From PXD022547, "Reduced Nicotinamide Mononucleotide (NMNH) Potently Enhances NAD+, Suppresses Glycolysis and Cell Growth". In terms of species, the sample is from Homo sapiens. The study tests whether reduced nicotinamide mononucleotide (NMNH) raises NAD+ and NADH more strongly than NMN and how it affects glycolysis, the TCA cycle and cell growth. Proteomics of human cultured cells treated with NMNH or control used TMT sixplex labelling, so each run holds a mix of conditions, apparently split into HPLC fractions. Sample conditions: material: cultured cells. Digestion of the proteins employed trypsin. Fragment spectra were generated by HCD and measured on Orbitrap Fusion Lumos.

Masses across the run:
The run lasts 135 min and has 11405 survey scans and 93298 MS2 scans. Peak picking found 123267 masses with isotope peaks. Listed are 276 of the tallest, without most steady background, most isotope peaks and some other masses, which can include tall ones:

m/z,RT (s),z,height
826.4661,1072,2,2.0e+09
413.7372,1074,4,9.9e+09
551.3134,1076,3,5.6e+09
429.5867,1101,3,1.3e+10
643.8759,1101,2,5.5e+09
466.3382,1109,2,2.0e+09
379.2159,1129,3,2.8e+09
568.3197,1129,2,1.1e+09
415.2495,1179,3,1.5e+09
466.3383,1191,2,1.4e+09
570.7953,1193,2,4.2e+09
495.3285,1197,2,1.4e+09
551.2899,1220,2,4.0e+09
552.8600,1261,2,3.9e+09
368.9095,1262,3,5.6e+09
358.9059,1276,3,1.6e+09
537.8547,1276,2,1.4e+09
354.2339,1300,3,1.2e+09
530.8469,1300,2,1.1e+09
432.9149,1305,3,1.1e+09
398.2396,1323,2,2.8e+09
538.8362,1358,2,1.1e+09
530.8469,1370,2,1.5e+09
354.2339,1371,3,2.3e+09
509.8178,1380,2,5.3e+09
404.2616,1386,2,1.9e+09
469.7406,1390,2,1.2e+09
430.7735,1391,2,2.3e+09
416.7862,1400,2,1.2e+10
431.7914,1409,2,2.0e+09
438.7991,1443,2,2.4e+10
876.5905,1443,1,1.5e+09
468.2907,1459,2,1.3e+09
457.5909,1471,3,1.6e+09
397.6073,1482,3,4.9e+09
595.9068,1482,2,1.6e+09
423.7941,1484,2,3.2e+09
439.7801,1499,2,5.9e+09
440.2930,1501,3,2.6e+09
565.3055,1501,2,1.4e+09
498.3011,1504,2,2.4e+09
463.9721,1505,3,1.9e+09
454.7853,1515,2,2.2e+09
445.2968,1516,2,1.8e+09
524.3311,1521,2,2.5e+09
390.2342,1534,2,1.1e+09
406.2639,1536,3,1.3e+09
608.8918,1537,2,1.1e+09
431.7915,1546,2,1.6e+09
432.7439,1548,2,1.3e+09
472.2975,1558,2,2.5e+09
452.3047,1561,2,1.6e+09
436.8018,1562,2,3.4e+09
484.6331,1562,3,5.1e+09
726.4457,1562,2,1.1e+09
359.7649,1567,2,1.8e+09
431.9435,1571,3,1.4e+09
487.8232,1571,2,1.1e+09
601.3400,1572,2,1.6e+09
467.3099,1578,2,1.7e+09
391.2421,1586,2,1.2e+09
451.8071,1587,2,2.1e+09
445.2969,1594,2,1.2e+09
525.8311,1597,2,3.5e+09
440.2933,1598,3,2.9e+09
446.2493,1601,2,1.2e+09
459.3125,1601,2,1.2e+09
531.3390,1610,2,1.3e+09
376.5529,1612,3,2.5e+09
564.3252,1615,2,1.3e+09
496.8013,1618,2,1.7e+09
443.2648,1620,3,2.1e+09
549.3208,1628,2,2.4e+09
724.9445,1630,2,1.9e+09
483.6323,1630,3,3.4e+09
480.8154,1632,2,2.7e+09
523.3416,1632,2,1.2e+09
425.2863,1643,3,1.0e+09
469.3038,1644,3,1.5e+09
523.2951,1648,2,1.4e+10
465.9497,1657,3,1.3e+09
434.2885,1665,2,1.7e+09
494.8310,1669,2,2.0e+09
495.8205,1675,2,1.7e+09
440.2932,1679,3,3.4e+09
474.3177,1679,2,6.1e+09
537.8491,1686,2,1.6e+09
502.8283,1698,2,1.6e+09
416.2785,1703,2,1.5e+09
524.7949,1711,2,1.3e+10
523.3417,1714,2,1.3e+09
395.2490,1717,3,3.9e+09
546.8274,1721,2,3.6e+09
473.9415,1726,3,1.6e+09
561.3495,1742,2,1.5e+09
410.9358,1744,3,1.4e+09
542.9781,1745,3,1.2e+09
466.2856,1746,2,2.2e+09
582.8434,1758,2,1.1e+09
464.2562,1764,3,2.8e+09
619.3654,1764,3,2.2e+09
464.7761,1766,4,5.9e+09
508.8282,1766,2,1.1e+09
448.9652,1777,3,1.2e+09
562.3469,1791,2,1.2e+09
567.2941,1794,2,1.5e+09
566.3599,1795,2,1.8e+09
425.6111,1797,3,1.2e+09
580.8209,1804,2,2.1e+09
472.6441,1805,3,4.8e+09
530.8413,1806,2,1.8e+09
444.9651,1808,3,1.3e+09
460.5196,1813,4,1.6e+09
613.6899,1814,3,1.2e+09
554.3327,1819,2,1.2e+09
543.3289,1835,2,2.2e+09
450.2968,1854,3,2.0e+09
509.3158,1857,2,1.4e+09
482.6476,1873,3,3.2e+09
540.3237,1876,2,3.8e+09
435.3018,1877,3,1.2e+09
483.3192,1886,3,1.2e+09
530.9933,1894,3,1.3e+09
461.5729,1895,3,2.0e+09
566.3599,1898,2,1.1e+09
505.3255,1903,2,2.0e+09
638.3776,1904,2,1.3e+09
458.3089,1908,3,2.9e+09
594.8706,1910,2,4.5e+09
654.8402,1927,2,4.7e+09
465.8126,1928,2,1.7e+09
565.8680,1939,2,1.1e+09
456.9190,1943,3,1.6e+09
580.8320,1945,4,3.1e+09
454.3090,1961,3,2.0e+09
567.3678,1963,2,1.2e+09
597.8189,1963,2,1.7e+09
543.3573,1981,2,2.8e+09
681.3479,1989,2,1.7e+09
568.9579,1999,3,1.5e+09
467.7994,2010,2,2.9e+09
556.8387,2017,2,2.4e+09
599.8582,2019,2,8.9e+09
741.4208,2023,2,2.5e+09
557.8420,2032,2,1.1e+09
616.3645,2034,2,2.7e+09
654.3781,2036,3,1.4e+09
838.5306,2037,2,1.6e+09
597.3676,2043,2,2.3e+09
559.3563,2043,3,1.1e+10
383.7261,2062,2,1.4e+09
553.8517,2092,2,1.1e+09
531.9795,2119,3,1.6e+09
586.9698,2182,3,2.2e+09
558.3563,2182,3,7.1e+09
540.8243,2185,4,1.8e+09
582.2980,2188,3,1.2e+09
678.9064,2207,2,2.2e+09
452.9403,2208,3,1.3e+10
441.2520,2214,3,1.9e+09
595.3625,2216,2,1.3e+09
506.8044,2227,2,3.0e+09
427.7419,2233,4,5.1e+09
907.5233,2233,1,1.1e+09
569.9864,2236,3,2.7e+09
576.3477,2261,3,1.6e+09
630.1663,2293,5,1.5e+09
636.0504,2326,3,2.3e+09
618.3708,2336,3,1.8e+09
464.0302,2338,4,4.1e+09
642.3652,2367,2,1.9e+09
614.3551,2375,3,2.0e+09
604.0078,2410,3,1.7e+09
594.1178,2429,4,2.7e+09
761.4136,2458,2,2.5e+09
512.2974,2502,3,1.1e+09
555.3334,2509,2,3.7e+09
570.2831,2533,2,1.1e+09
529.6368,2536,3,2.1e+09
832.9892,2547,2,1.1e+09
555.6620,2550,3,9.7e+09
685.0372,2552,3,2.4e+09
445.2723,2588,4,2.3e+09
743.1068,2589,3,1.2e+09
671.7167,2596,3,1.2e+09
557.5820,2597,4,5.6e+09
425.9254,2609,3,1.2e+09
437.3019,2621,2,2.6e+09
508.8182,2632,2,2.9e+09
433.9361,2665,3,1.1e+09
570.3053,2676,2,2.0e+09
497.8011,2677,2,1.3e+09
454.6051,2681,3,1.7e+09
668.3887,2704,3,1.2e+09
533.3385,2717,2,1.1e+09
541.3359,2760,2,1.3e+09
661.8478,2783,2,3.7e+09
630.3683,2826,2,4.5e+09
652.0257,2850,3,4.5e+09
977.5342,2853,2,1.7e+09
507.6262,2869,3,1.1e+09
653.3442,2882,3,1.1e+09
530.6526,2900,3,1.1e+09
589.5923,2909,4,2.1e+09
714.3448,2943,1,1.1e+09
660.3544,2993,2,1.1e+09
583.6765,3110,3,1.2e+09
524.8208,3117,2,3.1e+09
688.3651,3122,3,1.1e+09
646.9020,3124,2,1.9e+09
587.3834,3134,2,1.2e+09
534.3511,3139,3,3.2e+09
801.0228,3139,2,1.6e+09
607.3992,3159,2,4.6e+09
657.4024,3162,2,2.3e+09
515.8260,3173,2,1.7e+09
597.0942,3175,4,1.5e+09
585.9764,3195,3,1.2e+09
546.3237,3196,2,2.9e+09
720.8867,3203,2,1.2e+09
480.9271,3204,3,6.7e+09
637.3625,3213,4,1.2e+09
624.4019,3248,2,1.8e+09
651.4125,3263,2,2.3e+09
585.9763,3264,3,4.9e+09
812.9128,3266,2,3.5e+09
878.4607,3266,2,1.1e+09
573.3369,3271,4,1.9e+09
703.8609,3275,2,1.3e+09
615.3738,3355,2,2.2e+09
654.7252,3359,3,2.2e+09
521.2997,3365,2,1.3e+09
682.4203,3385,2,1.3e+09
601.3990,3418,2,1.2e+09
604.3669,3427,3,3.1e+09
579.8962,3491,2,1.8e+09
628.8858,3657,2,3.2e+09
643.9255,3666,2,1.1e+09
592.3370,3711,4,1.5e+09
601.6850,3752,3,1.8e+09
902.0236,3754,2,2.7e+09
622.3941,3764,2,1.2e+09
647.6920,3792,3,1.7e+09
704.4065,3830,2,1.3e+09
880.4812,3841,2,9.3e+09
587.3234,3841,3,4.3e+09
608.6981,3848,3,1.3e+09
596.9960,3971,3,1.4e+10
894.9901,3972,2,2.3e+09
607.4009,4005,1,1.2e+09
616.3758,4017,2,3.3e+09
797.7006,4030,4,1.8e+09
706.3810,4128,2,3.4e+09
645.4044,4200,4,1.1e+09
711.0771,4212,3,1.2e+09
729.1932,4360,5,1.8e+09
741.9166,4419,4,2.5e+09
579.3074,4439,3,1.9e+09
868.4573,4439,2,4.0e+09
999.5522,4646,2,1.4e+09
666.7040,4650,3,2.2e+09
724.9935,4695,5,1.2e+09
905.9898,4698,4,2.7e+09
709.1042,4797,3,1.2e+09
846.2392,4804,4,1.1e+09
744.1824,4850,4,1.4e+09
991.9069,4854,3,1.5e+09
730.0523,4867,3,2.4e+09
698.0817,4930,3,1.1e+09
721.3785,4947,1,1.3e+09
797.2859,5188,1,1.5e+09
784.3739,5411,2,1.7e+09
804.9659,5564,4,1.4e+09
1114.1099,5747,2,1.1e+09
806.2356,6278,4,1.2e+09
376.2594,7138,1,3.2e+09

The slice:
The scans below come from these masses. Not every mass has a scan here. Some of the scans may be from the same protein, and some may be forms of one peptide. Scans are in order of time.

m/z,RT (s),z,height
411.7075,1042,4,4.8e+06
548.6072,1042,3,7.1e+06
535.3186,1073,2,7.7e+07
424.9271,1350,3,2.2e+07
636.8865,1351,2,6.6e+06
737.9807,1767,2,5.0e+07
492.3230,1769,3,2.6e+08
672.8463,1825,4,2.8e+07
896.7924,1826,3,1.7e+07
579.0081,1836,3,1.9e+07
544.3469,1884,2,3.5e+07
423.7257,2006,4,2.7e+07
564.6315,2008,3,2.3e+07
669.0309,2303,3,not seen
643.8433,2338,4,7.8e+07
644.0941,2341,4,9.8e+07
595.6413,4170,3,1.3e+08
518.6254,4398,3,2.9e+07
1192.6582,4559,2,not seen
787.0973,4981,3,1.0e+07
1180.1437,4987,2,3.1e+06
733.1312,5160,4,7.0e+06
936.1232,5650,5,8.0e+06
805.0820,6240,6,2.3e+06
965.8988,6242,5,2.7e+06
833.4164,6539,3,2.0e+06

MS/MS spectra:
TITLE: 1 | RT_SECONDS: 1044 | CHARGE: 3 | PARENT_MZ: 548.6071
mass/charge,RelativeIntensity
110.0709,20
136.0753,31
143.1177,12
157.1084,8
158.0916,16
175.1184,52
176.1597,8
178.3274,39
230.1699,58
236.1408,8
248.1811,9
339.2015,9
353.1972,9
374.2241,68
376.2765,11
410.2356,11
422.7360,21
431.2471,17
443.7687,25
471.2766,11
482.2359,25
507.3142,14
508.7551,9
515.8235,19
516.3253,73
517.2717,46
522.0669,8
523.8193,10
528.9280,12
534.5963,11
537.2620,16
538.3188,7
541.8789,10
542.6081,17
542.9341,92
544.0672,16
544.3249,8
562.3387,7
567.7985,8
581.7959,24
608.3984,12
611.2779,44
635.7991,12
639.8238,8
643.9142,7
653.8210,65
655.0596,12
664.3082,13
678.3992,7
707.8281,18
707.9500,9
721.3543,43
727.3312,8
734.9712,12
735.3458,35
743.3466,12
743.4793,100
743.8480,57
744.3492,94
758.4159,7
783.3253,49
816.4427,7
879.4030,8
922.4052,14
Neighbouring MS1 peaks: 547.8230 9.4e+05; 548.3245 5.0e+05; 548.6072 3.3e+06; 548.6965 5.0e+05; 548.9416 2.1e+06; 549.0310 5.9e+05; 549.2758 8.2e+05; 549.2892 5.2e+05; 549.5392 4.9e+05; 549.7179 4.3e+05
Peptide: [TMT6plex]-SGPPHRGDESGYR
Confidence in the match: almost certain
From: Periphilin-1 (PPHLN1, Q8NEY8)
Peak labels: 110.0709 -> imm. H, 136.0753 -> imm. Y, 157.1084 -> y1-H2O, 158.0916 -> y1-NH3, 175.1184 -> y1, 230.1699 -> whole tag, 353.1972 -> b5++, 374.2241 -> b2, 422.7360 -> b6-NH3++, 431.2471 -> b6++, 471.2766 -> b3, 482.2359 -> y4, 508.7551 -> b8-NH3++, 517.2717 -> b8++, 542.6081 -> precursor-H2O+++, 542.9341 -> precursor-NH3+++, 581.7959 -> b9++, 611.2779 -> y5, 635.7991 -> y11++, 653.8210 -> b11++, 664.3082 -> y12++, 735.3458 -> b12++, 783.3253 -> y7, 922.4052 -> y8-NH3

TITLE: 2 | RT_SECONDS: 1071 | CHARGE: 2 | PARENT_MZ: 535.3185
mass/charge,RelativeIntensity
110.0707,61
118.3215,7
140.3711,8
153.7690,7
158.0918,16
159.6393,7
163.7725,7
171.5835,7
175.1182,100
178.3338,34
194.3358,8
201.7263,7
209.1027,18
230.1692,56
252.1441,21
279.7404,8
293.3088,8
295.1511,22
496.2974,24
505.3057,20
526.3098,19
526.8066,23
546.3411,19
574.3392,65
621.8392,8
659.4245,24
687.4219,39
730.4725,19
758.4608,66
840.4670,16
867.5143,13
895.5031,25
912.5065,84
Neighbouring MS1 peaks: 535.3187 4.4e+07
Peptide: no peptide assigned

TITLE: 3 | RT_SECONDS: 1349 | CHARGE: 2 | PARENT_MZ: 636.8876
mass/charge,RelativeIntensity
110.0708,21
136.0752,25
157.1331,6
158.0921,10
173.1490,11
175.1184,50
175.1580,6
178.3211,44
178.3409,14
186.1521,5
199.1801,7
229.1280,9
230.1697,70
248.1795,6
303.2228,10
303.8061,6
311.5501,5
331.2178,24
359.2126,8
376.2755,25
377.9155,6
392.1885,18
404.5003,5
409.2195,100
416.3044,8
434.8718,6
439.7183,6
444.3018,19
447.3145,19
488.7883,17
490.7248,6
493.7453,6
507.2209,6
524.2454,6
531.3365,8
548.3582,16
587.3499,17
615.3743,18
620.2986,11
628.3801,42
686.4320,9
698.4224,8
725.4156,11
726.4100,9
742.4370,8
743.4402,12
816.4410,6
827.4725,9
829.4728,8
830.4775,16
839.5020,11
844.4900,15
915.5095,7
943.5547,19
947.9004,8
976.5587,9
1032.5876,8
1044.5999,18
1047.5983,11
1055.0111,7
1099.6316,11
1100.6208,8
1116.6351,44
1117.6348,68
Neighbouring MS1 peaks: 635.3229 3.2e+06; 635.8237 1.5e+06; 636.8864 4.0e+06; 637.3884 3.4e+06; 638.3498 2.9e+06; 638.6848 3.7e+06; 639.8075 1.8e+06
Peptide: [TMT6plex]-TLSGHTAK[TMT6plex]
Confidence in the match: almost certain
From: Gem-associated protein 5 (GEMIN5, Q8TEQ6)
Peak labels: 110.0708 -> imm. H, 230.1697 -> whole tag, 303.2228 -> a1, 331.2178 -> b1, 376.2755 -> y1, 416.3044 -> a2, 444.3018 -> b2, 447.3145 -> y2, 531.3365 -> b3, 548.3582 -> y3, 628.3801 -> precursor-NH3++, 725.4156 -> b5, 742.4370 -> y5, 829.4728 -> y6

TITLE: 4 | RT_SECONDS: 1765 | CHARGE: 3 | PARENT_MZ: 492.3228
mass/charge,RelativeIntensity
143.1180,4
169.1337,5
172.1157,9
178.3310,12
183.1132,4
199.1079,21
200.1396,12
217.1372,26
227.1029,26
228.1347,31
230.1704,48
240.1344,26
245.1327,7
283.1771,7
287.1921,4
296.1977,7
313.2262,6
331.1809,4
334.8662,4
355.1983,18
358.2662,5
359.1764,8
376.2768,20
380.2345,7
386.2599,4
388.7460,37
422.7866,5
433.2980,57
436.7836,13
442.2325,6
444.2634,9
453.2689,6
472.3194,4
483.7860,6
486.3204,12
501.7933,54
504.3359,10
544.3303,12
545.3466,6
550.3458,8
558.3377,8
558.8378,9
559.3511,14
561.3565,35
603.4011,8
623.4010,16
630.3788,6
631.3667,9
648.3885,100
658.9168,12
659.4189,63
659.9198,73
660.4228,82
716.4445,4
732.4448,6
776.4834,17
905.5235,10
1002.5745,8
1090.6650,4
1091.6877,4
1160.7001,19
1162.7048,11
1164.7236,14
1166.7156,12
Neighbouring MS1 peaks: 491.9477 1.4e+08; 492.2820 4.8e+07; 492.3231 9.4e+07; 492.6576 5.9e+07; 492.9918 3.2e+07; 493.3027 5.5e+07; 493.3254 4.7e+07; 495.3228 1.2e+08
Peptide: [TMT6plex]-GVK[TMT6plex]EVQK[TMT6plex]
Confidence in the match: highly likely
From: H/ACA ribonucleoprotein complex subunit 2 (NHP2, Q9NX24)
Peak labels: 230.1704 -> whole tag, 287.1921 -> b1, 358.2662 -> a2, 376.2768 -> y1, 386.2599 -> b2, 436.7836 -> b4++, 486.3204 -> b5++, 504.3359 -> y2, 545.3466 -> y5++, 550.3458 -> b6++, 603.4011 -> y3, 732.4448 -> y4

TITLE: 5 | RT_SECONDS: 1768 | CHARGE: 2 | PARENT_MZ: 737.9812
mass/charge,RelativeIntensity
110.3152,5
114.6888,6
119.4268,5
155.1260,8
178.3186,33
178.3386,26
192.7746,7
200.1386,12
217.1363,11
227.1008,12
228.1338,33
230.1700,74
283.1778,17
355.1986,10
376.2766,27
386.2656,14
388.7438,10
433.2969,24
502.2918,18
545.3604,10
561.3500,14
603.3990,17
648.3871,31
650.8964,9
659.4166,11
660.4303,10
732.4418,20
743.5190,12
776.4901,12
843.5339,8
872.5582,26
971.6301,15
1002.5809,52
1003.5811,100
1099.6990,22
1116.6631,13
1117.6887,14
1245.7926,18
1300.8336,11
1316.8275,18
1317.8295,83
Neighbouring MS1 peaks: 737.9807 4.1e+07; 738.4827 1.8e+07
The same neutral mass as scan 4, in a different charge state and at about the same time. Shared peaks include scan 4's b2, y1, y3, y4 and y5++.
Peptide: [TMT6plex]-GVK[TMT6plex]EVQK[TMT6plex]
Confidence in the match: highly likely
From: H/ACA ribonucleoprotein complex subunit 2 (NHP2, Q9NX24)
Peak labels: 230.1700 -> whole tag, 376.2766 -> y1, 386.2656 -> b2, 545.3604 -> y5++, 603.3990 -> y3, 732.4418 -> y4, 743.5190 -> b3, 872.5582 -> b4, 971.6301 -> b5, 1099.6990 -> b6

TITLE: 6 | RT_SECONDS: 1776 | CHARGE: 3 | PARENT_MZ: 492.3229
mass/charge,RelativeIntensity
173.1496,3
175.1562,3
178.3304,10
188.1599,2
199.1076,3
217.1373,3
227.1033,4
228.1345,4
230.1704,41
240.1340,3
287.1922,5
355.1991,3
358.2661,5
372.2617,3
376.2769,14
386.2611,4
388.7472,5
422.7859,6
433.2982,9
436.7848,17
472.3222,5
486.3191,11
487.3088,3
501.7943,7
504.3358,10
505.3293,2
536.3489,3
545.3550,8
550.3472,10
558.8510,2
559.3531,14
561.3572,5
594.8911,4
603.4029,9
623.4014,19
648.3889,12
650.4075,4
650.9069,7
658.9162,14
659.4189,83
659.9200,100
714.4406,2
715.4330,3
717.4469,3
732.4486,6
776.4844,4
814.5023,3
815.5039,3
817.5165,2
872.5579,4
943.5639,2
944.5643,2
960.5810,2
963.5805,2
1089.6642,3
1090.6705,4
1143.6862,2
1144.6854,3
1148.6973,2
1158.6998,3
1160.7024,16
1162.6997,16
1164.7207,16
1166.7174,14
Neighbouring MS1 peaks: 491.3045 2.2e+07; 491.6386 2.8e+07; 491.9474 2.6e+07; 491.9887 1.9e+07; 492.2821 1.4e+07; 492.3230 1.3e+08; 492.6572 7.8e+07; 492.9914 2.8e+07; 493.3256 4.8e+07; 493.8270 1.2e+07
Same precursor as scan 4 and at about the same time. The peaks in common include scan 4's b4++, b5++, b6++, y1, y2, y3, y4 and y5++.
Peptide: [TMT6plex]-GVK[TMT6plex]EVQK[TMT6plex]
Confidence in the match: almost certain
From: H/ACA ribonucleoprotein complex subunit 2 (NHP2, Q9NX24)
Peak labels: 230.1704 -> whole tag, 287.1922 -> b1, 358.2661 -> a2, 372.2617 -> b3++, 376.2769 -> y1, 386.2611 -> b2, 436.7848 -> b4++, 486.3191 -> b5++, 487.3088 -> y2-NH3, 504.3358 -> y2, 536.3489 -> y5-H2O++, 545.3550 -> y5++, 550.3472 -> b6++, 594.8911 -> y6++, 603.4029 -> y3, 714.4406 -> y4-H2O, 732.4486 -> y4, 872.5579 -> b4

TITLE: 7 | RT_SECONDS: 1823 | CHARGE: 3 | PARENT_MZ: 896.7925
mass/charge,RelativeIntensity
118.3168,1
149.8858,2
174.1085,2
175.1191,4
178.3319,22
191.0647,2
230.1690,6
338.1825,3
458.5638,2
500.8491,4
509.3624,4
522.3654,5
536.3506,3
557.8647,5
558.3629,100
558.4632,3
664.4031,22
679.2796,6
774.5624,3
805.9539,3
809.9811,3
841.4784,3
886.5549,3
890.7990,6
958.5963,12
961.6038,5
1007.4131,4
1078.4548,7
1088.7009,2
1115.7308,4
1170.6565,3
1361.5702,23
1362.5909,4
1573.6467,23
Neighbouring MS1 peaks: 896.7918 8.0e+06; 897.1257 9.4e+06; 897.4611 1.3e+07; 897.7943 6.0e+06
Peptide: TK[TMT6plex]IK[TMT6plex]ADPDGPEAQAEAC[Carbamidomethyl]SGER
Confidence in the match: highly likely
From: H/ACA ribonucleoprotein complex subunit 2 (NHP2, Q9NX24)
Peak labels: 175.1191 -> y1, 230.1690 -> whole tag, 500.8491 -> b5++, 558.3629 -> b6++, 664.4031 -> b8++, 679.2796 -> y6, 805.9539 -> b11++, 841.4784 -> b12++, 890.7990 -> precursor-H2O+++, 1007.4131 -> y9, 1078.4548 -> y10, 1115.7308 -> b6, 1361.5702 -> y13, 1573.6467 -> y15

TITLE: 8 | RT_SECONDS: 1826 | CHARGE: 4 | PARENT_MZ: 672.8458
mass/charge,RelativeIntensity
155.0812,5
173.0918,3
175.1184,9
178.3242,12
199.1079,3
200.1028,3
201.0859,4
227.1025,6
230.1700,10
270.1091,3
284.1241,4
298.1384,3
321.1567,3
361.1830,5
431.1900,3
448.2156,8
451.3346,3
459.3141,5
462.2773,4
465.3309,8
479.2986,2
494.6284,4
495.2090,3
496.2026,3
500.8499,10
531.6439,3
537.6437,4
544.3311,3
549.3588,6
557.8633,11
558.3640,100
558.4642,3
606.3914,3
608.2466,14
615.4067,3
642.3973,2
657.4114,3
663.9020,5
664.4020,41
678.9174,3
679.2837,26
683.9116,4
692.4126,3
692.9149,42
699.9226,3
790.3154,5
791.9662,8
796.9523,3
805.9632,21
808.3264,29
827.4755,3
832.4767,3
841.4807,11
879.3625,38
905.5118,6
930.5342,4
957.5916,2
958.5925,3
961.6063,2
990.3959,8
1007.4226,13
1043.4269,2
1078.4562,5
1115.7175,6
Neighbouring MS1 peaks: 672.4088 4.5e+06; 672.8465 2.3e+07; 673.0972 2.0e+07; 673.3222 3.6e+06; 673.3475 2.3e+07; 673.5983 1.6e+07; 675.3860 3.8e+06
Same neutral mass as scan 7, in a different charge state and at about the same time. The peaks in common include that scan's b6++, b8++, b11++, b12++, y1, y6, y9 and y10.
Peptide: TK[TMT6plex]IK[TMT6plex]ADPDGPEAQAEAC[Carbamidomethyl]SGER
Confidence in the match: almost certain
From: H/ACA ribonucleoprotein complex subunit 2 (NHP2, Q9NX24)
Peak labels: 155.0812 -> int GP, 173.0918 -> int EA-CO, 175.1184 -> y1, 199.1079 -> int PE-CO, 200.1028 -> int AQ, 201.0859 -> int EA, 227.1025 -> int PE, 230.1700 -> whole tag, 270.1091 -> int PDG, 284.1241 -> int ADP, 298.1384 -> int PEA, 361.1830 -> y3, 431.1900 -> y4-NH3, 448.2156 -> y4, 459.3141 -> b2, 462.2773 -> b9+++, 465.3309 -> b4++, 494.6284 -> b10+++, 495.2090 -> y9-H2O++, 496.2026 -> int PDGPE, 500.8499 -> b5++, 537.6437 -> b11+++, 544.3311 -> int K[TMT6plex]AD, 549.3588 -> b6-H2O++, 558.3640 -> b6++, 608.2466 -> y5, 657.4114 -> int IK[TMT6plex]AD, 664.4020 -> b8++, 679.2837 -> y6, 683.9116 -> b9-H2O++, 692.9149 -> b9++, 790.3154 -> y7-H2O, 796.9523 -> b11-H2O++, 805.9632 -> b11++, 808.3264 -> y7, 832.4767 -> b12-H2O++, 841.4807 -> b12++, 879.3625 -> y8, 905.5118 -> b13++, 990.3959 -> y9-NH3, 1007.4226 -> y9, 1078.4562 -> y10, 1115.7175 -> b6

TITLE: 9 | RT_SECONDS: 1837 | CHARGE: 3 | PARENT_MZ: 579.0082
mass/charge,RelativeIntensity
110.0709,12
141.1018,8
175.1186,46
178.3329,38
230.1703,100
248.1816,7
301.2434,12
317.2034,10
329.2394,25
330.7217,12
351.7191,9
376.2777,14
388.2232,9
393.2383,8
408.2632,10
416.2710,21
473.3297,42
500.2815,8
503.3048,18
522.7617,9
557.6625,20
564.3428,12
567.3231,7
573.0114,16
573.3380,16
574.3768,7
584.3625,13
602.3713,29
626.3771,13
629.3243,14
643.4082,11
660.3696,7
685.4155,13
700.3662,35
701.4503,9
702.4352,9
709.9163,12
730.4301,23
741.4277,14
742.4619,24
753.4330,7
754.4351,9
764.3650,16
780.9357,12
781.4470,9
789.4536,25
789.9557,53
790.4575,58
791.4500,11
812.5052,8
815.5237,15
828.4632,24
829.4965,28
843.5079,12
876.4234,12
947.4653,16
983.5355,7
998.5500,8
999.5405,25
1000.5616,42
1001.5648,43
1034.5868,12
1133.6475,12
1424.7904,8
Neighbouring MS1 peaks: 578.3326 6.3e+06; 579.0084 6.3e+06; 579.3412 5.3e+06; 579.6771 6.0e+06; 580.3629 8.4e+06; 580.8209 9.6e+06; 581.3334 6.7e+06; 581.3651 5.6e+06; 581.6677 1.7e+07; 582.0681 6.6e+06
Peptide: [TMT6plex]-SVSVVTGSEQK[TMT6plex]R
Confidence in the match: almost certain
From: Centrosomal protein of 131 kDa (CEP131, Q9UPN4)
Peak labels: 175.1186 -> y1, 230.1703 -> whole tag, 317.2034 -> b1, 330.7217 -> y3++, 416.2710 -> b2, 503.3048 -> b3, 567.3231 -> y8++, 573.0114 -> precursor-H2O+++, 573.3380 -> precursor-NH3+++, 574.3768 -> a4, 584.3625 -> b4-H2O, 602.3713 -> b4, 643.4082 -> y3-NH3, 660.3696 -> y10++, 701.4503 -> b5, 709.9163 -> y11++, 1034.5868 -> y7, 1133.6475 -> y8

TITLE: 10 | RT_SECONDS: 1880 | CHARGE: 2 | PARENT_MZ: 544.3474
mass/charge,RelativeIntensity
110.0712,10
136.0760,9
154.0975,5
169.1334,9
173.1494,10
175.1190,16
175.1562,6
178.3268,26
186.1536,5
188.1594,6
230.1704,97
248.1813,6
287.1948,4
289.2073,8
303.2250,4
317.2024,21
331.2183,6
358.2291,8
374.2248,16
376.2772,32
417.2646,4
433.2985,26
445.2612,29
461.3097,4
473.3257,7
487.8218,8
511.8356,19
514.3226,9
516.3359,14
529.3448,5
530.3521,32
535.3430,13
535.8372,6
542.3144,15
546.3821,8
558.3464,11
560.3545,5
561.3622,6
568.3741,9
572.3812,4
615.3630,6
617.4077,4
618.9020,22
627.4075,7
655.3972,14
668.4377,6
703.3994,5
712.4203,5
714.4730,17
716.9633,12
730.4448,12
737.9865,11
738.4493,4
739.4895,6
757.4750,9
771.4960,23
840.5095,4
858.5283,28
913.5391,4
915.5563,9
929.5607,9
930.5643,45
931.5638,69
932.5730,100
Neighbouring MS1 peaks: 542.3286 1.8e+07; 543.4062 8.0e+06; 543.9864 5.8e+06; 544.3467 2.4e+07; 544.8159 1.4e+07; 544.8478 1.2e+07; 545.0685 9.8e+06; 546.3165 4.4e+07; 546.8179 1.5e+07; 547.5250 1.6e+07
Peptide: [TMT6plex]-SGPALGK[TMT6plex]
Confidence in the match: highly likely
From: Uncharacterized protein KIAA1671 (KIAA1671, Q9BY89) (or a close relative)
Peak labels: 230.1704 -> whole tag, 289.2073 -> a1, 317.2024 -> b1, 374.2248 -> b2, 376.2772 -> y1, 433.2985 -> y2, 514.3226 -> a4, 535.3430 -> precursor-H2O++, 535.8372 -> precursor-NH3++, 542.3144 -> b4, 546.3821 -> y3, 627.4075 -> a5, 655.3972 -> b5, 712.4203 -> b6, 714.4730 -> y5, 771.4960 -> y6

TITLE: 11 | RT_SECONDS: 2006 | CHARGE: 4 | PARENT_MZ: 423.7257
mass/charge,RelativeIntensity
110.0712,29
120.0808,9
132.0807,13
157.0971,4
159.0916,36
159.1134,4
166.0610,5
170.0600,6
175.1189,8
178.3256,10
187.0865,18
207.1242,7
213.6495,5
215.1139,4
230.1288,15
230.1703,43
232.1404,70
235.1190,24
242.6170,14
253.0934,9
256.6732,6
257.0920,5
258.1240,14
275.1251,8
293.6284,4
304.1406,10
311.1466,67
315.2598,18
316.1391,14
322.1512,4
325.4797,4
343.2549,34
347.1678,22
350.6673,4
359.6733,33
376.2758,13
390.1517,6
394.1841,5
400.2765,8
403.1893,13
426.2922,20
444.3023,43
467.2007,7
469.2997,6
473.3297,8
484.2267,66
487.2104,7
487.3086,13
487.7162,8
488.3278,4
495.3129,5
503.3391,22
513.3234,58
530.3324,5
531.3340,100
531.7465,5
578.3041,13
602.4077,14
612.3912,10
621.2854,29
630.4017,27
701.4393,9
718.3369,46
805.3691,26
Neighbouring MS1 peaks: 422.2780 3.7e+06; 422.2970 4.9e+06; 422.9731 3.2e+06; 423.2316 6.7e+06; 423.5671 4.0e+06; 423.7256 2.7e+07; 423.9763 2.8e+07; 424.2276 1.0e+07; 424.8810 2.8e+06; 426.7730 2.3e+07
Peptide: [TMT6plex]-ITSVAWSPHHDGR
Confidence in the match: almost certain
From: Gem-associated protein 5 (GEMIN5, Q8TEQ6)
Peak labels: 110.0712 -> imm. H, 159.0916 -> imm. W, 175.1189 -> y1, 207.1242 -> int PH-CO, 215.1139 -> y2-NH3, 230.1288 -> int AW-CO, 230.1703 -> whole tag, 232.1404 -> y2, 235.1190 -> int PH, 242.6170 -> y4++, 253.0934 -> int HD, 258.1240 -> int AW, 275.1251 -> int HH, 304.1406 -> int SPH-H2O, 311.1466 -> y5++, 315.2598 -> a1, 322.1512 -> int SPH, 343.2549 -> b1, 347.1678 -> y3, 350.6673 -> y6-H2O++, 359.6733 -> y6++, 390.1517 -> int HHD, 394.1841 -> y7-H2O++, 403.1893 -> y7++, 426.2922 -> b2-H2O, 444.3023 -> b2, 467.2007 -> y4-NH3, 484.2267 -> y4, 487.7162 -> y8-NH3++, 503.3391 -> a3, 513.3234 -> b3-H2O, 531.3340 -> b3, 531.7465 -> y9++, 602.4077 -> a4, 612.3912 -> b4-H2O, 621.2854 -> y5, 630.4017 -> b4, 701.4393 -> b5, 718.3369 -> y6, 805.3691 -> y7

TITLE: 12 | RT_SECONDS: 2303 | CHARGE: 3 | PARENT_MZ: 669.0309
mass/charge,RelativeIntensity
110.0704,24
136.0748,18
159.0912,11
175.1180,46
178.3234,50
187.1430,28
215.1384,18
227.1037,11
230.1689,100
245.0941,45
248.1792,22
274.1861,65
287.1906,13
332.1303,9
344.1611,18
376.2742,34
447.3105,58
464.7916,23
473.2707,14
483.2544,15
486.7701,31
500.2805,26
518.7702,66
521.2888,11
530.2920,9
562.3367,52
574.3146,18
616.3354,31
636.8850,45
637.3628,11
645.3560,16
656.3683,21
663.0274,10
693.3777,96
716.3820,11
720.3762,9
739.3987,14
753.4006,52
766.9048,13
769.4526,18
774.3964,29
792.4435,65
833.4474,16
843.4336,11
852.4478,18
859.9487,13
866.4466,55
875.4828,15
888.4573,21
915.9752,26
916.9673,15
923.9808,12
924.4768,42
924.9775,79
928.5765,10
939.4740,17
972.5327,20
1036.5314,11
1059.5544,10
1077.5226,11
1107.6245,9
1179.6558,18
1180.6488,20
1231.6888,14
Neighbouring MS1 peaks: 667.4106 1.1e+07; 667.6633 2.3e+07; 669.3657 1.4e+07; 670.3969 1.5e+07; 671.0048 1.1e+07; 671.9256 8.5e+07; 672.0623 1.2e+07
Peptide: [TMT6plex]-GWTAESSEAK[TMT6plex]PEVR
Confidence in the match: almost certain
From: Uncharacterized protein KIAA1671 (KIAA1671, Q9BY89)
Peak labels: 159.0912 -> imm. W, 175.1180 -> y1, 230.1689 -> whole tag, 274.1861 -> y2, 287.1906 -> b1, 464.7916 -> y6++, 473.2707 -> b2, 483.2544 -> y4-NH3, 500.2805 -> y4, 574.3146 -> b3, 616.3354 -> y9++, 645.3560 -> b4, 663.0274 -> precursor-H2O+++, 716.3820 -> y11++, 753.4006 -> b10++, 766.9048 -> y12++, 774.3964 -> b5, 859.9487 -> y13++, 866.4466 -> b12++, 915.9752 -> b13++, 928.5765 -> y6, 1231.6888 -> y9

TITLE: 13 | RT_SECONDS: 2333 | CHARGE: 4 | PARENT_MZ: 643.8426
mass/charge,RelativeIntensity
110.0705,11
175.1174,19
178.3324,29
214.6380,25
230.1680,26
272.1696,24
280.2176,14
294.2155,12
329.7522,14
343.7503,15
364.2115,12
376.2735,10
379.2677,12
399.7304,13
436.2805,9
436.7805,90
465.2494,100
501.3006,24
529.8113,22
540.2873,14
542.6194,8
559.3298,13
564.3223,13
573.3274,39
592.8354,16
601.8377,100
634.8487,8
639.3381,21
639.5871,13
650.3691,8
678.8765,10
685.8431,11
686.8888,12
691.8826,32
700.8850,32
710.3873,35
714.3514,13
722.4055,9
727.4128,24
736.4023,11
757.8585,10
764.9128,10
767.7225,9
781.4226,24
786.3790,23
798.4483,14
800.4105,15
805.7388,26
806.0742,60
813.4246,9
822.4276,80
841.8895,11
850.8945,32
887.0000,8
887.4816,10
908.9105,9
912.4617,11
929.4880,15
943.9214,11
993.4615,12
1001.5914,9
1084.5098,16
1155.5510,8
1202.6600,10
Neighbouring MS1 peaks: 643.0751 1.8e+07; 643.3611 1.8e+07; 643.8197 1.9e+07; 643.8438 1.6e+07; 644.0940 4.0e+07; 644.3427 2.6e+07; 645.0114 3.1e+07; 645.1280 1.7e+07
Peptide: [TMT6plex]-K[TMT6plex]VADEGSGPTAGDMAGLERPR
Confidence in the match: almost certain
From: Uncharacterized protein KIAA1671 (KIAA1671, Q9BY89)
Peak labels: 175.1174 -> y1, 214.6380 -> y3++, 230.1680 -> whole tag, 272.1696 -> y2, 294.2155 -> b1++, 343.7503 -> b2++, 364.2115 -> y6++, 379.2677 -> b3++, 399.7304 -> y7++, 436.7805 -> b4++, 465.2494 -> y8++, 501.3006 -> b5++, 529.8113 -> b6++, 540.2873 -> y4-NH3, 564.3223 -> b7-H2O++, 573.3274 -> b7++, 592.8354 -> b8-H2O++, 601.8377 -> b8++, 639.3381 -> precursor-H2O++++, 639.5871 -> precursor-NH3++++, 650.3691 -> b9++, 685.8431 -> y13++, 691.8826 -> b10-H2O++, 700.8850 -> b10++, 710.3873 -> y6-NH3, 714.3514 -> y14++, 727.4128 -> y6, 736.4023 -> b11++, 757.8585 -> y15++, 764.9128 -> b12++, 767.7225 -> b19+++, 781.4226 -> y7-NH3, 786.3790 -> y16++, 798.4483 -> y7, 813.4246 -> b13-H2O++, 822.4276 -> b13++, 841.8895 -> y17-H2O++, 850.8945 -> y17++, 912.4617 -> y8-NH3, 929.4880 -> y8, 943.9214 -> y19++, 993.4615 -> y20++, 1001.5914 -> b5, 1084.5098 -> y10-NH3, 1155.5510 -> y11-NH3, 1202.6600 -> b8

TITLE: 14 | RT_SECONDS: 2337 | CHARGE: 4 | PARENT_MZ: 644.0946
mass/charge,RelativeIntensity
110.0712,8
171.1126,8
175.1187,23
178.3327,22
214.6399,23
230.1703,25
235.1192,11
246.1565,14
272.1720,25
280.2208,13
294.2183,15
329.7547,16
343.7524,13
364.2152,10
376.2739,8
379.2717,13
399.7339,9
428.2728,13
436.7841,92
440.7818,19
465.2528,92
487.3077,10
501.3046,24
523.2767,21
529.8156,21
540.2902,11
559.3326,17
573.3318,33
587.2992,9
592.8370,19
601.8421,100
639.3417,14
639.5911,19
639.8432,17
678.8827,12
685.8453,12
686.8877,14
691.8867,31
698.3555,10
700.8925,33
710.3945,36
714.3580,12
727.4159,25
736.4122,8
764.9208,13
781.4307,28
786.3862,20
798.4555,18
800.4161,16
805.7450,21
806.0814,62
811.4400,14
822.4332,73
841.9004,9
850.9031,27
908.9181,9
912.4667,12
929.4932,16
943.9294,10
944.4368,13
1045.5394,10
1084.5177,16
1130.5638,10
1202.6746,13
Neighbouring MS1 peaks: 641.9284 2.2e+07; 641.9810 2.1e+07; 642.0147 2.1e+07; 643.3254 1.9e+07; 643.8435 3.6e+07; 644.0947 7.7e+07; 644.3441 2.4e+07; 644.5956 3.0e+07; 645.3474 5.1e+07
Peptide: [TMT6plex]-K[TMT6plex]VADEGSGPTAGDMAGLERPR via the M+1 peak
Confidence in the match: almost certain
From: Uncharacterized protein KIAA1671 (KIAA1671, Q9BY89)
Peak labels: 171.1126 -> int VA, 175.1187 -> y1, 214.6399 -> y3++, 230.1703 -> whole tag, 272.1720 -> y2, 294.2183 -> b1++, 343.7524 -> b2++, 364.2152 -> y6++, 379.2717 -> b3++, 399.7339 -> y7++, 428.2728 -> y3, 436.7841 -> b4++, 465.2528 -> y8++, 501.3046 -> b5++, 529.8156 -> b6++, 540.2902 -> y4-NH3, 573.3318 -> b7++, 592.8370 -> b8-H2O++, 601.8421 -> b8++, 639.3417 -> precursor-H2O++++, 639.5911 -> precursor-NH3++++, 639.8432 -> precursor-NH3++++ isotope, 685.8453 -> y13++, 691.8867 -> b10-H2O++, 700.8925 -> b10++, 710.3945 -> y6-NH3, 714.3580 -> y14++, 727.4159 -> y6, 736.4122 -> b11++, 764.9208 -> b12++, 781.4307 -> y7-NH3, 786.3862 -> y16++, 798.4555 -> y7, 822.4332 -> b13++, 841.9004 -> y17-H2O++, 850.9031 -> y17++, 912.4667 -> y8-NH3, 929.4932 -> y8, 943.9294 -> y19++, 944.4368 -> y19++ isotope, 1084.5177 -> y10-NH3, 1202.6746 -> b8

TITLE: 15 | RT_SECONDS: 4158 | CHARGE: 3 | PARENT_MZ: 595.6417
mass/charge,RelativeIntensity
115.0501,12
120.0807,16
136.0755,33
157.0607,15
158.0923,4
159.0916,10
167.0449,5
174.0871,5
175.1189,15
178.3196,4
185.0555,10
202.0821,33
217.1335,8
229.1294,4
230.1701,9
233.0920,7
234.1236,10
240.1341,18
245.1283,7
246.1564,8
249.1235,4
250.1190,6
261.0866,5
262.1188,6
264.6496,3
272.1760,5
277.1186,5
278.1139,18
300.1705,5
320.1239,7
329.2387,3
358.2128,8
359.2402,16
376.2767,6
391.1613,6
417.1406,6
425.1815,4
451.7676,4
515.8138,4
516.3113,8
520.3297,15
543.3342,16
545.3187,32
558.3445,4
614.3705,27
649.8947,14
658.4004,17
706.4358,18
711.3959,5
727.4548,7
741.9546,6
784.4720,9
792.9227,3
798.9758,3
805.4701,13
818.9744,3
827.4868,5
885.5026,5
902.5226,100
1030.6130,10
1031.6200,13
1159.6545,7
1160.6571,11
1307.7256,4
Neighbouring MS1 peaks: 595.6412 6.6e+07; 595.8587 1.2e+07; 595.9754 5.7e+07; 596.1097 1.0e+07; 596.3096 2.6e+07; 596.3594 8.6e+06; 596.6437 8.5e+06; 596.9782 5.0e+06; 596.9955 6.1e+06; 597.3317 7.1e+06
Peptide: no confident match

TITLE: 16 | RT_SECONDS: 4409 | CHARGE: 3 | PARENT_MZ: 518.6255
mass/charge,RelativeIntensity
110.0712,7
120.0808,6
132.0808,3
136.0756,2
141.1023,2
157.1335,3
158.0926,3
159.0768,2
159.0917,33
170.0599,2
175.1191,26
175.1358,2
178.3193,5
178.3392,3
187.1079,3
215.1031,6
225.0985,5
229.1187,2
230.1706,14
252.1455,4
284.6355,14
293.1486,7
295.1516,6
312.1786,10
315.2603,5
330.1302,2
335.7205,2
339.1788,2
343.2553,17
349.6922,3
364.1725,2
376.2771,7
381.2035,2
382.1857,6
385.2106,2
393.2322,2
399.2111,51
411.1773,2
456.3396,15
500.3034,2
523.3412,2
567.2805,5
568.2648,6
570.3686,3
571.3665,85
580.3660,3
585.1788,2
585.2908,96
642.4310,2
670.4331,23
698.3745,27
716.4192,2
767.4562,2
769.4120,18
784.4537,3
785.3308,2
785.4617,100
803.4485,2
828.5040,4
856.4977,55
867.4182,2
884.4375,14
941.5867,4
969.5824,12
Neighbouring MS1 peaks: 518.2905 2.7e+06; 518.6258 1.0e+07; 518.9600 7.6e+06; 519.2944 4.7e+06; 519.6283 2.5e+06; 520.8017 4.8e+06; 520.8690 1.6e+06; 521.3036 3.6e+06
Peptide: [TMT6plex]-IIDVDALWSHR
Confidence in the match: almost certain
From: Uncharacterized protein KIAA1671 (KIAA1671, Q9BY89)
Peak labels: 110.0712 -> imm. H, 158.0926 -> y1-NH3, 159.0917 -> imm. W, 175.1191 -> y1, 187.1079 -> int DV-CO, 215.1031 -> int DV, 225.0985 -> int SH, 229.1187 -> int ID, 230.1706 -> whole tag, 284.6355 -> y4-NH3++, 293.1486 -> y4++, 295.1516 -> y2-NH3, 312.1786 -> y2, 315.2603 -> a1, 330.1302 -> int DVD, 343.2553 -> b1, 349.6922 -> y5++, 381.2035 -> y3-H2O, 382.1857 -> y3-NH3, 385.2106 -> y6++, 399.2111 -> y3, 411.1773 -> int WSH, 456.3396 -> b2, 567.2805 -> y4-H2O, 568.2648 -> y4-NH3, 571.3665 -> b3, 585.2908 -> y4, 670.4331 -> b4, 698.3745 -> y5, 767.4562 -> b5-H2O, 769.4120 -> y6, 785.4617 -> b5, 828.5040 -> a6, 856.4977 -> b6, 867.4182 -> y7-NH3, 884.4375 -> y7, 941.5867 -> a7, 969.5824 -> b7

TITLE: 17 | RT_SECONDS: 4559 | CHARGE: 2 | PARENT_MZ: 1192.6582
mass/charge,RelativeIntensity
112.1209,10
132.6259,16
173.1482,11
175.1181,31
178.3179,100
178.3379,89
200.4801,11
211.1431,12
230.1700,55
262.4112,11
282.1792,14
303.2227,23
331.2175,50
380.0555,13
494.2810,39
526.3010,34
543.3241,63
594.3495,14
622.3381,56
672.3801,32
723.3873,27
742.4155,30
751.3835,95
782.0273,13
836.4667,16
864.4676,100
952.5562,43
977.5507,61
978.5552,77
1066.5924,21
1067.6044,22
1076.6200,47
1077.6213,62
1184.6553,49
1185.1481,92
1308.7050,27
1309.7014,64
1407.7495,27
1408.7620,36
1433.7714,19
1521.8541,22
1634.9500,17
Peptide: [TMT6plex]-TYQELLVNQNPIAQPLASR
Confidence in the match: almost certain
From: H/ACA ribonucleoprotein complex subunit 2 (NHP2, Q9NX24)
Peak labels: 175.1181 -> y1, 211.1431 -> int PI, 230.1700 -> whole tag, 282.1792 -> int PIA, 303.2227 -> a1, 331.2175 -> b1, 494.2810 -> b2, 526.3010 -> y5-NH3, 543.3241 -> y5, 594.3495 -> a3, 622.3381 -> b3, 723.3873 -> a4, 742.4155 -> y7, 751.3835 -> b4, 836.4667 -> a5, 864.4676 -> b5, 952.5562 -> y9, 977.5507 -> b6, 1066.5924 -> y10, 1067.6044 -> y10 isotope, 1076.6200 -> b7, 1077.6213 -> b7 isotope, 1308.7050 -> y12, 1407.7495 -> y13, 1408.7620 -> y13 isotope

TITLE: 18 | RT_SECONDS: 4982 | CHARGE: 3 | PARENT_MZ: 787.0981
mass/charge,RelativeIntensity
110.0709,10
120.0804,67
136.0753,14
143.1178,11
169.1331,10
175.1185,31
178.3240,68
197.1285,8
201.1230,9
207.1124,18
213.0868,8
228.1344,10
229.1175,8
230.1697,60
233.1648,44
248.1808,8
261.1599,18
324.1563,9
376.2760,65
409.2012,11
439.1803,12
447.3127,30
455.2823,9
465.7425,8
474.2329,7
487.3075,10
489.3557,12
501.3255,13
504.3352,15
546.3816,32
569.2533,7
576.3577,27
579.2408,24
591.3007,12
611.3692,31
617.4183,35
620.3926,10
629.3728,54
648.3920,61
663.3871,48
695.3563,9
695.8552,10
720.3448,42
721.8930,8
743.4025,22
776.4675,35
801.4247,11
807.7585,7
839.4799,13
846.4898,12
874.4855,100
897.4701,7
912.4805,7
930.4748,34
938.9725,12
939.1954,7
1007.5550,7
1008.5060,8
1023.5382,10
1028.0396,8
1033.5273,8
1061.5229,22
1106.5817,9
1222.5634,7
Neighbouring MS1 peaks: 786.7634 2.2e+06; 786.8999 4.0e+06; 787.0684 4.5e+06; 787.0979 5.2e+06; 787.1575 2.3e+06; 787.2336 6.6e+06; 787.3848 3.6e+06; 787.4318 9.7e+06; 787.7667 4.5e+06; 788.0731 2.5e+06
Peptide: [TMT6plex]-LSAFPEPPEDGTLLSEAK[TMT6plex]
Confidence in the match: highly likely
From: Centrosomal protein of 131 kDa (CEP131, Q9UPN4)
Peak labels: 120.0804 -> imm. F, 230.1697 -> whole tag, 324.1563 -> int PEP, 376.2760 -> y1, 439.1803 -> int PPED, 447.3127 -> y2, 501.3255 -> b3, 576.3577 -> y3, 620.3926 -> a4, 648.3920 -> b4, 663.3871 -> y4, 743.4025 -> y12++, 776.4675 -> y5, 846.4898 -> a6, 874.4855 -> b6
Further peaks fit a co-eluting peptide: [TMT6plex]-MTEEPLMC[Carbamidomethyl]AYC[Carbamidomethyl]VTEPGAGSDVAGIK[TMT6plex]/4 at m/z 786.88, with 546.3816 -> y3, 591.3007 -> b3, 617.4183 -> y4, 720.3448 -> b4, 930.4748 -> b6, 1061.5229 -> b7

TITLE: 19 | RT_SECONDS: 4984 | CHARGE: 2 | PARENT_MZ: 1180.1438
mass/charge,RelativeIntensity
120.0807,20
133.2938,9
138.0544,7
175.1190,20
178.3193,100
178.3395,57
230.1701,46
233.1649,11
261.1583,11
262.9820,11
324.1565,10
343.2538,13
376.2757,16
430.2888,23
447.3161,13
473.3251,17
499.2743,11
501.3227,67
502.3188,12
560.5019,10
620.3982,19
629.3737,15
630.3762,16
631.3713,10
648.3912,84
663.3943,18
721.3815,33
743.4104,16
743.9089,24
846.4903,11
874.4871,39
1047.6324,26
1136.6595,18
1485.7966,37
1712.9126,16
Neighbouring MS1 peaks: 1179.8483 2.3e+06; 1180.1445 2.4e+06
The same neutral mass as scan 18, in a different charge state and at about the same time. Recurring here: that scan's b3, b4, b6, y1, y2, y4 and y12++.
Peptide: [TMT6plex]-LSAFPEPPEDGTLLSEAK[TMT6plex]
Confidence in the match: almost certain
From: Centrosomal protein of 131 kDa (CEP131, Q9UPN4)
Peak labels: 120.0807 -> imm. F, 230.1701 -> whole tag, 324.1565 -> int PEP, 343.2538 -> b1, 376.2757 -> y1, 430.2888 -> b2, 447.3161 -> y2, 473.3251 -> a3, 501.3227 -> b3, 620.3982 -> a4, 630.3762 -> b4-H2O, 648.3912 -> b4, 663.3943 -> y4, 743.4104 -> y12++, 743.9089 -> y12++ isotope, 846.4903 -> a6, 874.4871 -> b6, 1047.6324 -> y8, 1485.7966 -> y12

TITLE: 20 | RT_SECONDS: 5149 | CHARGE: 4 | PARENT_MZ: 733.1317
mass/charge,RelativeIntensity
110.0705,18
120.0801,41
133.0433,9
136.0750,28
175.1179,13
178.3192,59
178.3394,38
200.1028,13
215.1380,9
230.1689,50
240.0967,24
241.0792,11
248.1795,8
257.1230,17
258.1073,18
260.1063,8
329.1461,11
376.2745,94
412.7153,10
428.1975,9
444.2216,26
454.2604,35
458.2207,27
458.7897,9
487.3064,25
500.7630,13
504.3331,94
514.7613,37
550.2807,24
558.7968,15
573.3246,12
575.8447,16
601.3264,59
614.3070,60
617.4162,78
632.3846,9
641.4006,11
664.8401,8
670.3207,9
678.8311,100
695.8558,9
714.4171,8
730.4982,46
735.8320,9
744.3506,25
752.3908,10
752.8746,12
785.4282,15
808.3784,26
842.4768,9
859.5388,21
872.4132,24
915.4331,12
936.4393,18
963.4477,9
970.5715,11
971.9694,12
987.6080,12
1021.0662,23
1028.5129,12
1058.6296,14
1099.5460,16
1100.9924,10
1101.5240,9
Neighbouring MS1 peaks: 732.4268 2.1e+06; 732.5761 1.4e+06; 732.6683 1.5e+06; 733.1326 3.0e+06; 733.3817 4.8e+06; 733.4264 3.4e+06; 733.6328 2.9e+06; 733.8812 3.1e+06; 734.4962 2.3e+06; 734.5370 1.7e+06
Peptide: [TMT6plex]-SHFPGC[Carbamidomethyl]LAQEMQQQAQELLQK[TMT6plex]
Confidence in the match: almost certain
From: Gem-associated protein 5 (GEMIN5, Q8TEQ6)
Peak labels: 110.0705 -> imm. H, 120.0801 -> imm. F, 133.0433 -> imm. C(cam), 200.1028 -> int AQ, 230.1689 -> whole tag, 240.0967 -> int QE-H2O, 257.1230 -> int QQ, 258.1073 -> int QE, 260.1063 -> int MQ, 329.1461 -> int AQE, 376.2745 -> y1, 428.1975 -> int PGC[Carbamidomethyl]L, 454.2604 -> b2, 458.2207 -> b6++, 487.3064 -> y2-NH3, 504.3331 -> y2, 514.7613 -> b7++, 550.2807 -> b8++, 573.3246 -> a3, 601.3264 -> b3, 614.3070 -> b9++, 617.4162 -> y3, 670.3207 -> b10-NH3++, 678.8311 -> b10++, 730.4982 -> y4, 735.8320 -> b11-NH3++, 744.3506 -> b11++, 808.3784 -> b12++, 859.5388 -> y5, 872.4132 -> b13++, 915.4331 -> b6, 936.4393 -> b14++, 963.4477 -> b15-NH3++, 970.5715 -> y6-NH3, 971.9694 -> b15++, 987.6080 -> y6, 1028.5129 -> b7, 1058.6296 -> y7, 1099.5460 -> b8

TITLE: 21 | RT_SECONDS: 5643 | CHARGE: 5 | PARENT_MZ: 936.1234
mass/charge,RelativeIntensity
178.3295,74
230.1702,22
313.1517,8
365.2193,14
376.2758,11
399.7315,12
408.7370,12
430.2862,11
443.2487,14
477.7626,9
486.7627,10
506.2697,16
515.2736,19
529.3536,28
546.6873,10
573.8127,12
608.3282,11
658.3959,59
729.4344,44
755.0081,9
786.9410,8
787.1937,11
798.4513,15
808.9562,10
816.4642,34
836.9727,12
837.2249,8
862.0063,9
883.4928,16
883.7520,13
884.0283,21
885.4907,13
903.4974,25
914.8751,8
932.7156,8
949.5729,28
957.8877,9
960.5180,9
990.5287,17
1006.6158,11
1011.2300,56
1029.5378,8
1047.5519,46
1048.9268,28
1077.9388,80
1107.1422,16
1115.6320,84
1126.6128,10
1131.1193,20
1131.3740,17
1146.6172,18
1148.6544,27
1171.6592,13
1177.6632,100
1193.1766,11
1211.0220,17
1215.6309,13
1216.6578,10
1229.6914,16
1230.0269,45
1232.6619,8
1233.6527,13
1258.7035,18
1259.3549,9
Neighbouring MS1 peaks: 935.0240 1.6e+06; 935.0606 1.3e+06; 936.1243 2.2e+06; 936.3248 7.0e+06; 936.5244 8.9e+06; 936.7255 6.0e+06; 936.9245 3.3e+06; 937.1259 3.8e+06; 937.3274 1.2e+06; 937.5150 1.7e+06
Peptide: [TMT6plex]-ETSDYHRTLTPTLEALLHFLLRPLQTLSLGLEEELLQR via the M+1 peak
Confidence in the match: about even
From: Transmembrane protease serine 9 (TMPRSS9, Q7Z410), if the peptide is right
Peak labels: 230.1702 -> whole tag, 506.2697 -> y8-H2O++, 515.2736 -> y8++, 529.3536 -> y4, 658.3959 -> y5, 1029.5378 -> y8

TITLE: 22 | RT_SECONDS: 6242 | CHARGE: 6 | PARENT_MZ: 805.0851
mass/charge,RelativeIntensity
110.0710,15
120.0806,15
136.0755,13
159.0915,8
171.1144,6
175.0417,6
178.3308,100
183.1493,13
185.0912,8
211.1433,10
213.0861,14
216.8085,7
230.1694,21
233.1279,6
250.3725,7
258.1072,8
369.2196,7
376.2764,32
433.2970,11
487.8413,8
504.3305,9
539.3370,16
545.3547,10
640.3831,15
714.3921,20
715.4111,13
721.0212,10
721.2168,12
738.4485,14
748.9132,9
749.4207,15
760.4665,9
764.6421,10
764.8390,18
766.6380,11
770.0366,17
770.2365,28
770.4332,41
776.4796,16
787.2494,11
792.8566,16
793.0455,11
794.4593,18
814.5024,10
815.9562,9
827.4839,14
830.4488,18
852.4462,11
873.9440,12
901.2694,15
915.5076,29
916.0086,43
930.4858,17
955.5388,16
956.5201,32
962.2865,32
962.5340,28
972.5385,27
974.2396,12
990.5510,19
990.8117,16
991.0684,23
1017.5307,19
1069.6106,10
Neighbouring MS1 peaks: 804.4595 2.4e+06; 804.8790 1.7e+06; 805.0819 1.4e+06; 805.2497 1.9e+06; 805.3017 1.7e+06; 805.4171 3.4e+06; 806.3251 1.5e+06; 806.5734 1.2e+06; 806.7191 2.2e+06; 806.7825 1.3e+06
Peptide: [TMT6plex]-QIQDLELSSVEVDPC[Carbamidomethyl]GDAQAAAEGAVLGLYEYDDLK[TMT6plex]QK[TMT6plex]
Confidence in the match: highly likely
From: Cytosol aminopeptidase (LAP3, P28838)
Peak labels: 136.0755 -> imm. Y, 230.1694 -> whole tag, 376.2764 -> y1, 487.8413 -> y4++, 504.3305 -> y2, 545.3547 -> y5++, 714.3921 -> b4, 748.9132 -> y8++, 749.4207 -> y8++ isotope, 827.4839 -> b5, 830.4488 -> y9++, 915.5076 -> y11++, 916.0086 -> y11++ isotope, 956.5201 -> b6, 1069.6106 -> b7

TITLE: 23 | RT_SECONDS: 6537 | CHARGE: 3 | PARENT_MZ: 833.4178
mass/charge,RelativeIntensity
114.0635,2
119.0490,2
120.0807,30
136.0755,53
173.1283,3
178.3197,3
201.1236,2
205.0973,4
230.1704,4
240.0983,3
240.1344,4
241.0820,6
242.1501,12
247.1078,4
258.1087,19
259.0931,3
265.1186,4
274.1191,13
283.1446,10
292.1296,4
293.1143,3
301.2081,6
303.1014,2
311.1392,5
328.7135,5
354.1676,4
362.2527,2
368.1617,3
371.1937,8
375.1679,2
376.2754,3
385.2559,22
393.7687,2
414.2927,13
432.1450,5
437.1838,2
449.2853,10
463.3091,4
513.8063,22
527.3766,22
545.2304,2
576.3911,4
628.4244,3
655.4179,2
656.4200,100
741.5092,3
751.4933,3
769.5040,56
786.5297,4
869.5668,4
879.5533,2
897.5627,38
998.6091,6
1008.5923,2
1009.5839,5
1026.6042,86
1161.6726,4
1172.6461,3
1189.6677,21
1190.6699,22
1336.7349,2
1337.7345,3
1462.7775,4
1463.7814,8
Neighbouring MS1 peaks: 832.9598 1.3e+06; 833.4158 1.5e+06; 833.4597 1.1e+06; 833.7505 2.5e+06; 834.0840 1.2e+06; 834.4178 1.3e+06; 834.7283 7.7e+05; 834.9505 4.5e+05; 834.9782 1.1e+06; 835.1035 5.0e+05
Peptide: [Acetyl]-MEELSSVGEQVFAAEC[Carbamidomethyl]ILSK[TMT6plex]
Confidence in the match: highly likely
From: Chromobox protein homolog 2 (CBX2, Q14781)
Peak labels: 120.0807 -> imm. F, 230.1704 -> whole tag, 303.1014 -> b2, 376.2754 -> y1, 432.1450 -> b3, 463.3091 -> y2, 545.2304 -> b4, 576.3911 -> y3

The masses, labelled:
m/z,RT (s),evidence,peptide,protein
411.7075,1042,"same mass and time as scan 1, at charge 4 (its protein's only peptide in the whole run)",[TMT6plex]-SGPPHRGDESGYR,PPHLN1 (rests on one peptide)
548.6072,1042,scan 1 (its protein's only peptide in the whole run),[TMT6plex]-SGPPHRGDESGYR,PPHLN1 (rests on one peptide)
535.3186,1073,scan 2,unassigned,-
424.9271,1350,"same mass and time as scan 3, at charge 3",[TMT6plex]-TLSGHTAK[TMT6plex],GEMIN5
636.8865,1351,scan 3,[TMT6plex]-TLSGHTAK[TMT6plex],GEMIN5
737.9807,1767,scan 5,[TMT6plex]-GVK[TMT6plex]EVQK[TMT6plex],NHP2
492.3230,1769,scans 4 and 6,[TMT6plex]-GVK[TMT6plex]EVQK[TMT6plex],NHP2
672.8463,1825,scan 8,TK[TMT6plex]IK[TMT6plex]ADPDGPEAQAEAC[Carbamidomethyl]SGER,NHP2
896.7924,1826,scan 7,TK[TMT6plex]IK[TMT6plex]ADPDGPEAQAEAC[Carbamidomethyl]SGER,NHP2
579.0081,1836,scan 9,[TMT6plex]-SVSVVTGSEQK[TMT6plex]R,CEP131
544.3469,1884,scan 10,[TMT6plex]-SGPALGK[TMT6plex],KIAA1671 (or a close relative)
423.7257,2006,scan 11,[TMT6plex]-ITSVAWSPHHDGR,GEMIN5
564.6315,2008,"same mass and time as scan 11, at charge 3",[TMT6plex]-ITSVAWSPHHDGR,GEMIN5
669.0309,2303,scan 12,[TMT6plex]-GWTAESSEAK[TMT6plex]PEVR,KIAA1671
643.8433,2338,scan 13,[TMT6plex]-K[TMT6plex]VADEGSGPTAGDMAGLERPR,KIAA1671
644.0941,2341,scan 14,[TMT6plex]-K[TMT6plex]VADEGSGPTAGDMAGLERPR via the M+1 peak,KIAA1671
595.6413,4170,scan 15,unassigned,-
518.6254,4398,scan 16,[TMT6plex]-IIDVDALWSHR,KIAA1671
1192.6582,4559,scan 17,[TMT6plex]-TYQELLVNQNPIAQPLASR,NHP2
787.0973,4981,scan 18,[TMT6plex]-LSAFPEPPEDGTLLSEAK[TMT6plex],CEP131
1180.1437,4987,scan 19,[TMT6plex]-LSAFPEPPEDGTLLSEAK[TMT6plex],CEP131
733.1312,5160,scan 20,[TMT6plex]-SHFPGC[Carbamidomethyl]LAQEMQQQAQELLQK[TMT6plex],GEMIN5
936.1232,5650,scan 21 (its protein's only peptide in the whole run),[TMT6plex]-ETSDYHRTLTPTLEALLHFLLRPLQTLSLGLEEELLQR via the M+1 peak (uncertain),"TMPRSS9, if the peptide is right (rests on one peptide)"
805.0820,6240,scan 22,[TMT6plex]-QIQDLELSSVEVDPC[Carbamidomethyl]GDAQAAAEGAVLGLYEYDDLK[TMT6plex]QK[TMT6plex],LAP3
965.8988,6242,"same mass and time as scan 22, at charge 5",[TMT6plex]-QIQDLELSSVEVDPC[Carbamidomethyl]GDAQAAAEGAVLGLYEYDDLK[TMT6plex]QK[TMT6plex],LAP3
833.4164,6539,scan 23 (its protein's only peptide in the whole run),[Acetyl]-MEELSSVGEQVFAAEC[Carbamidomethyl]ILSK[TMT6plex],CBX2 (rests on one peptide)

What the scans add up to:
- Scans 3, 11 and 20: 3 peptides of Gem-associated protein 5 (GEMIN5, Q8TEQ6). These scans cover residues 634-654 and 1472-1492 of its 1508 residues.
- Scans 4, 5, 6, 7, 8 and 17: 3 peptides of H/ACA ribonucleoprotein complex subunit 2 (NHP2, Q9NX24). These scans cover residues 2-41 and 63-69 of its 153 residues.
- Scans 9, 18 and 19: 2 peptides of Centrosomal protein of 131 kDa (CEP131, Q9UPN4). These scans cover residues 45-56 and 511-528 of its 1083 residues.
- Scans 10, 12, 13, 14 and 16: 4 peptides of Uncharacterized protein KIAA1671 (KIAA1671, Q9BY89). These scans cover residues 152-158, 300-320, 485-498 and 1124-1134 of its 1806 residues. 1 of the peptides could also come from a close relative.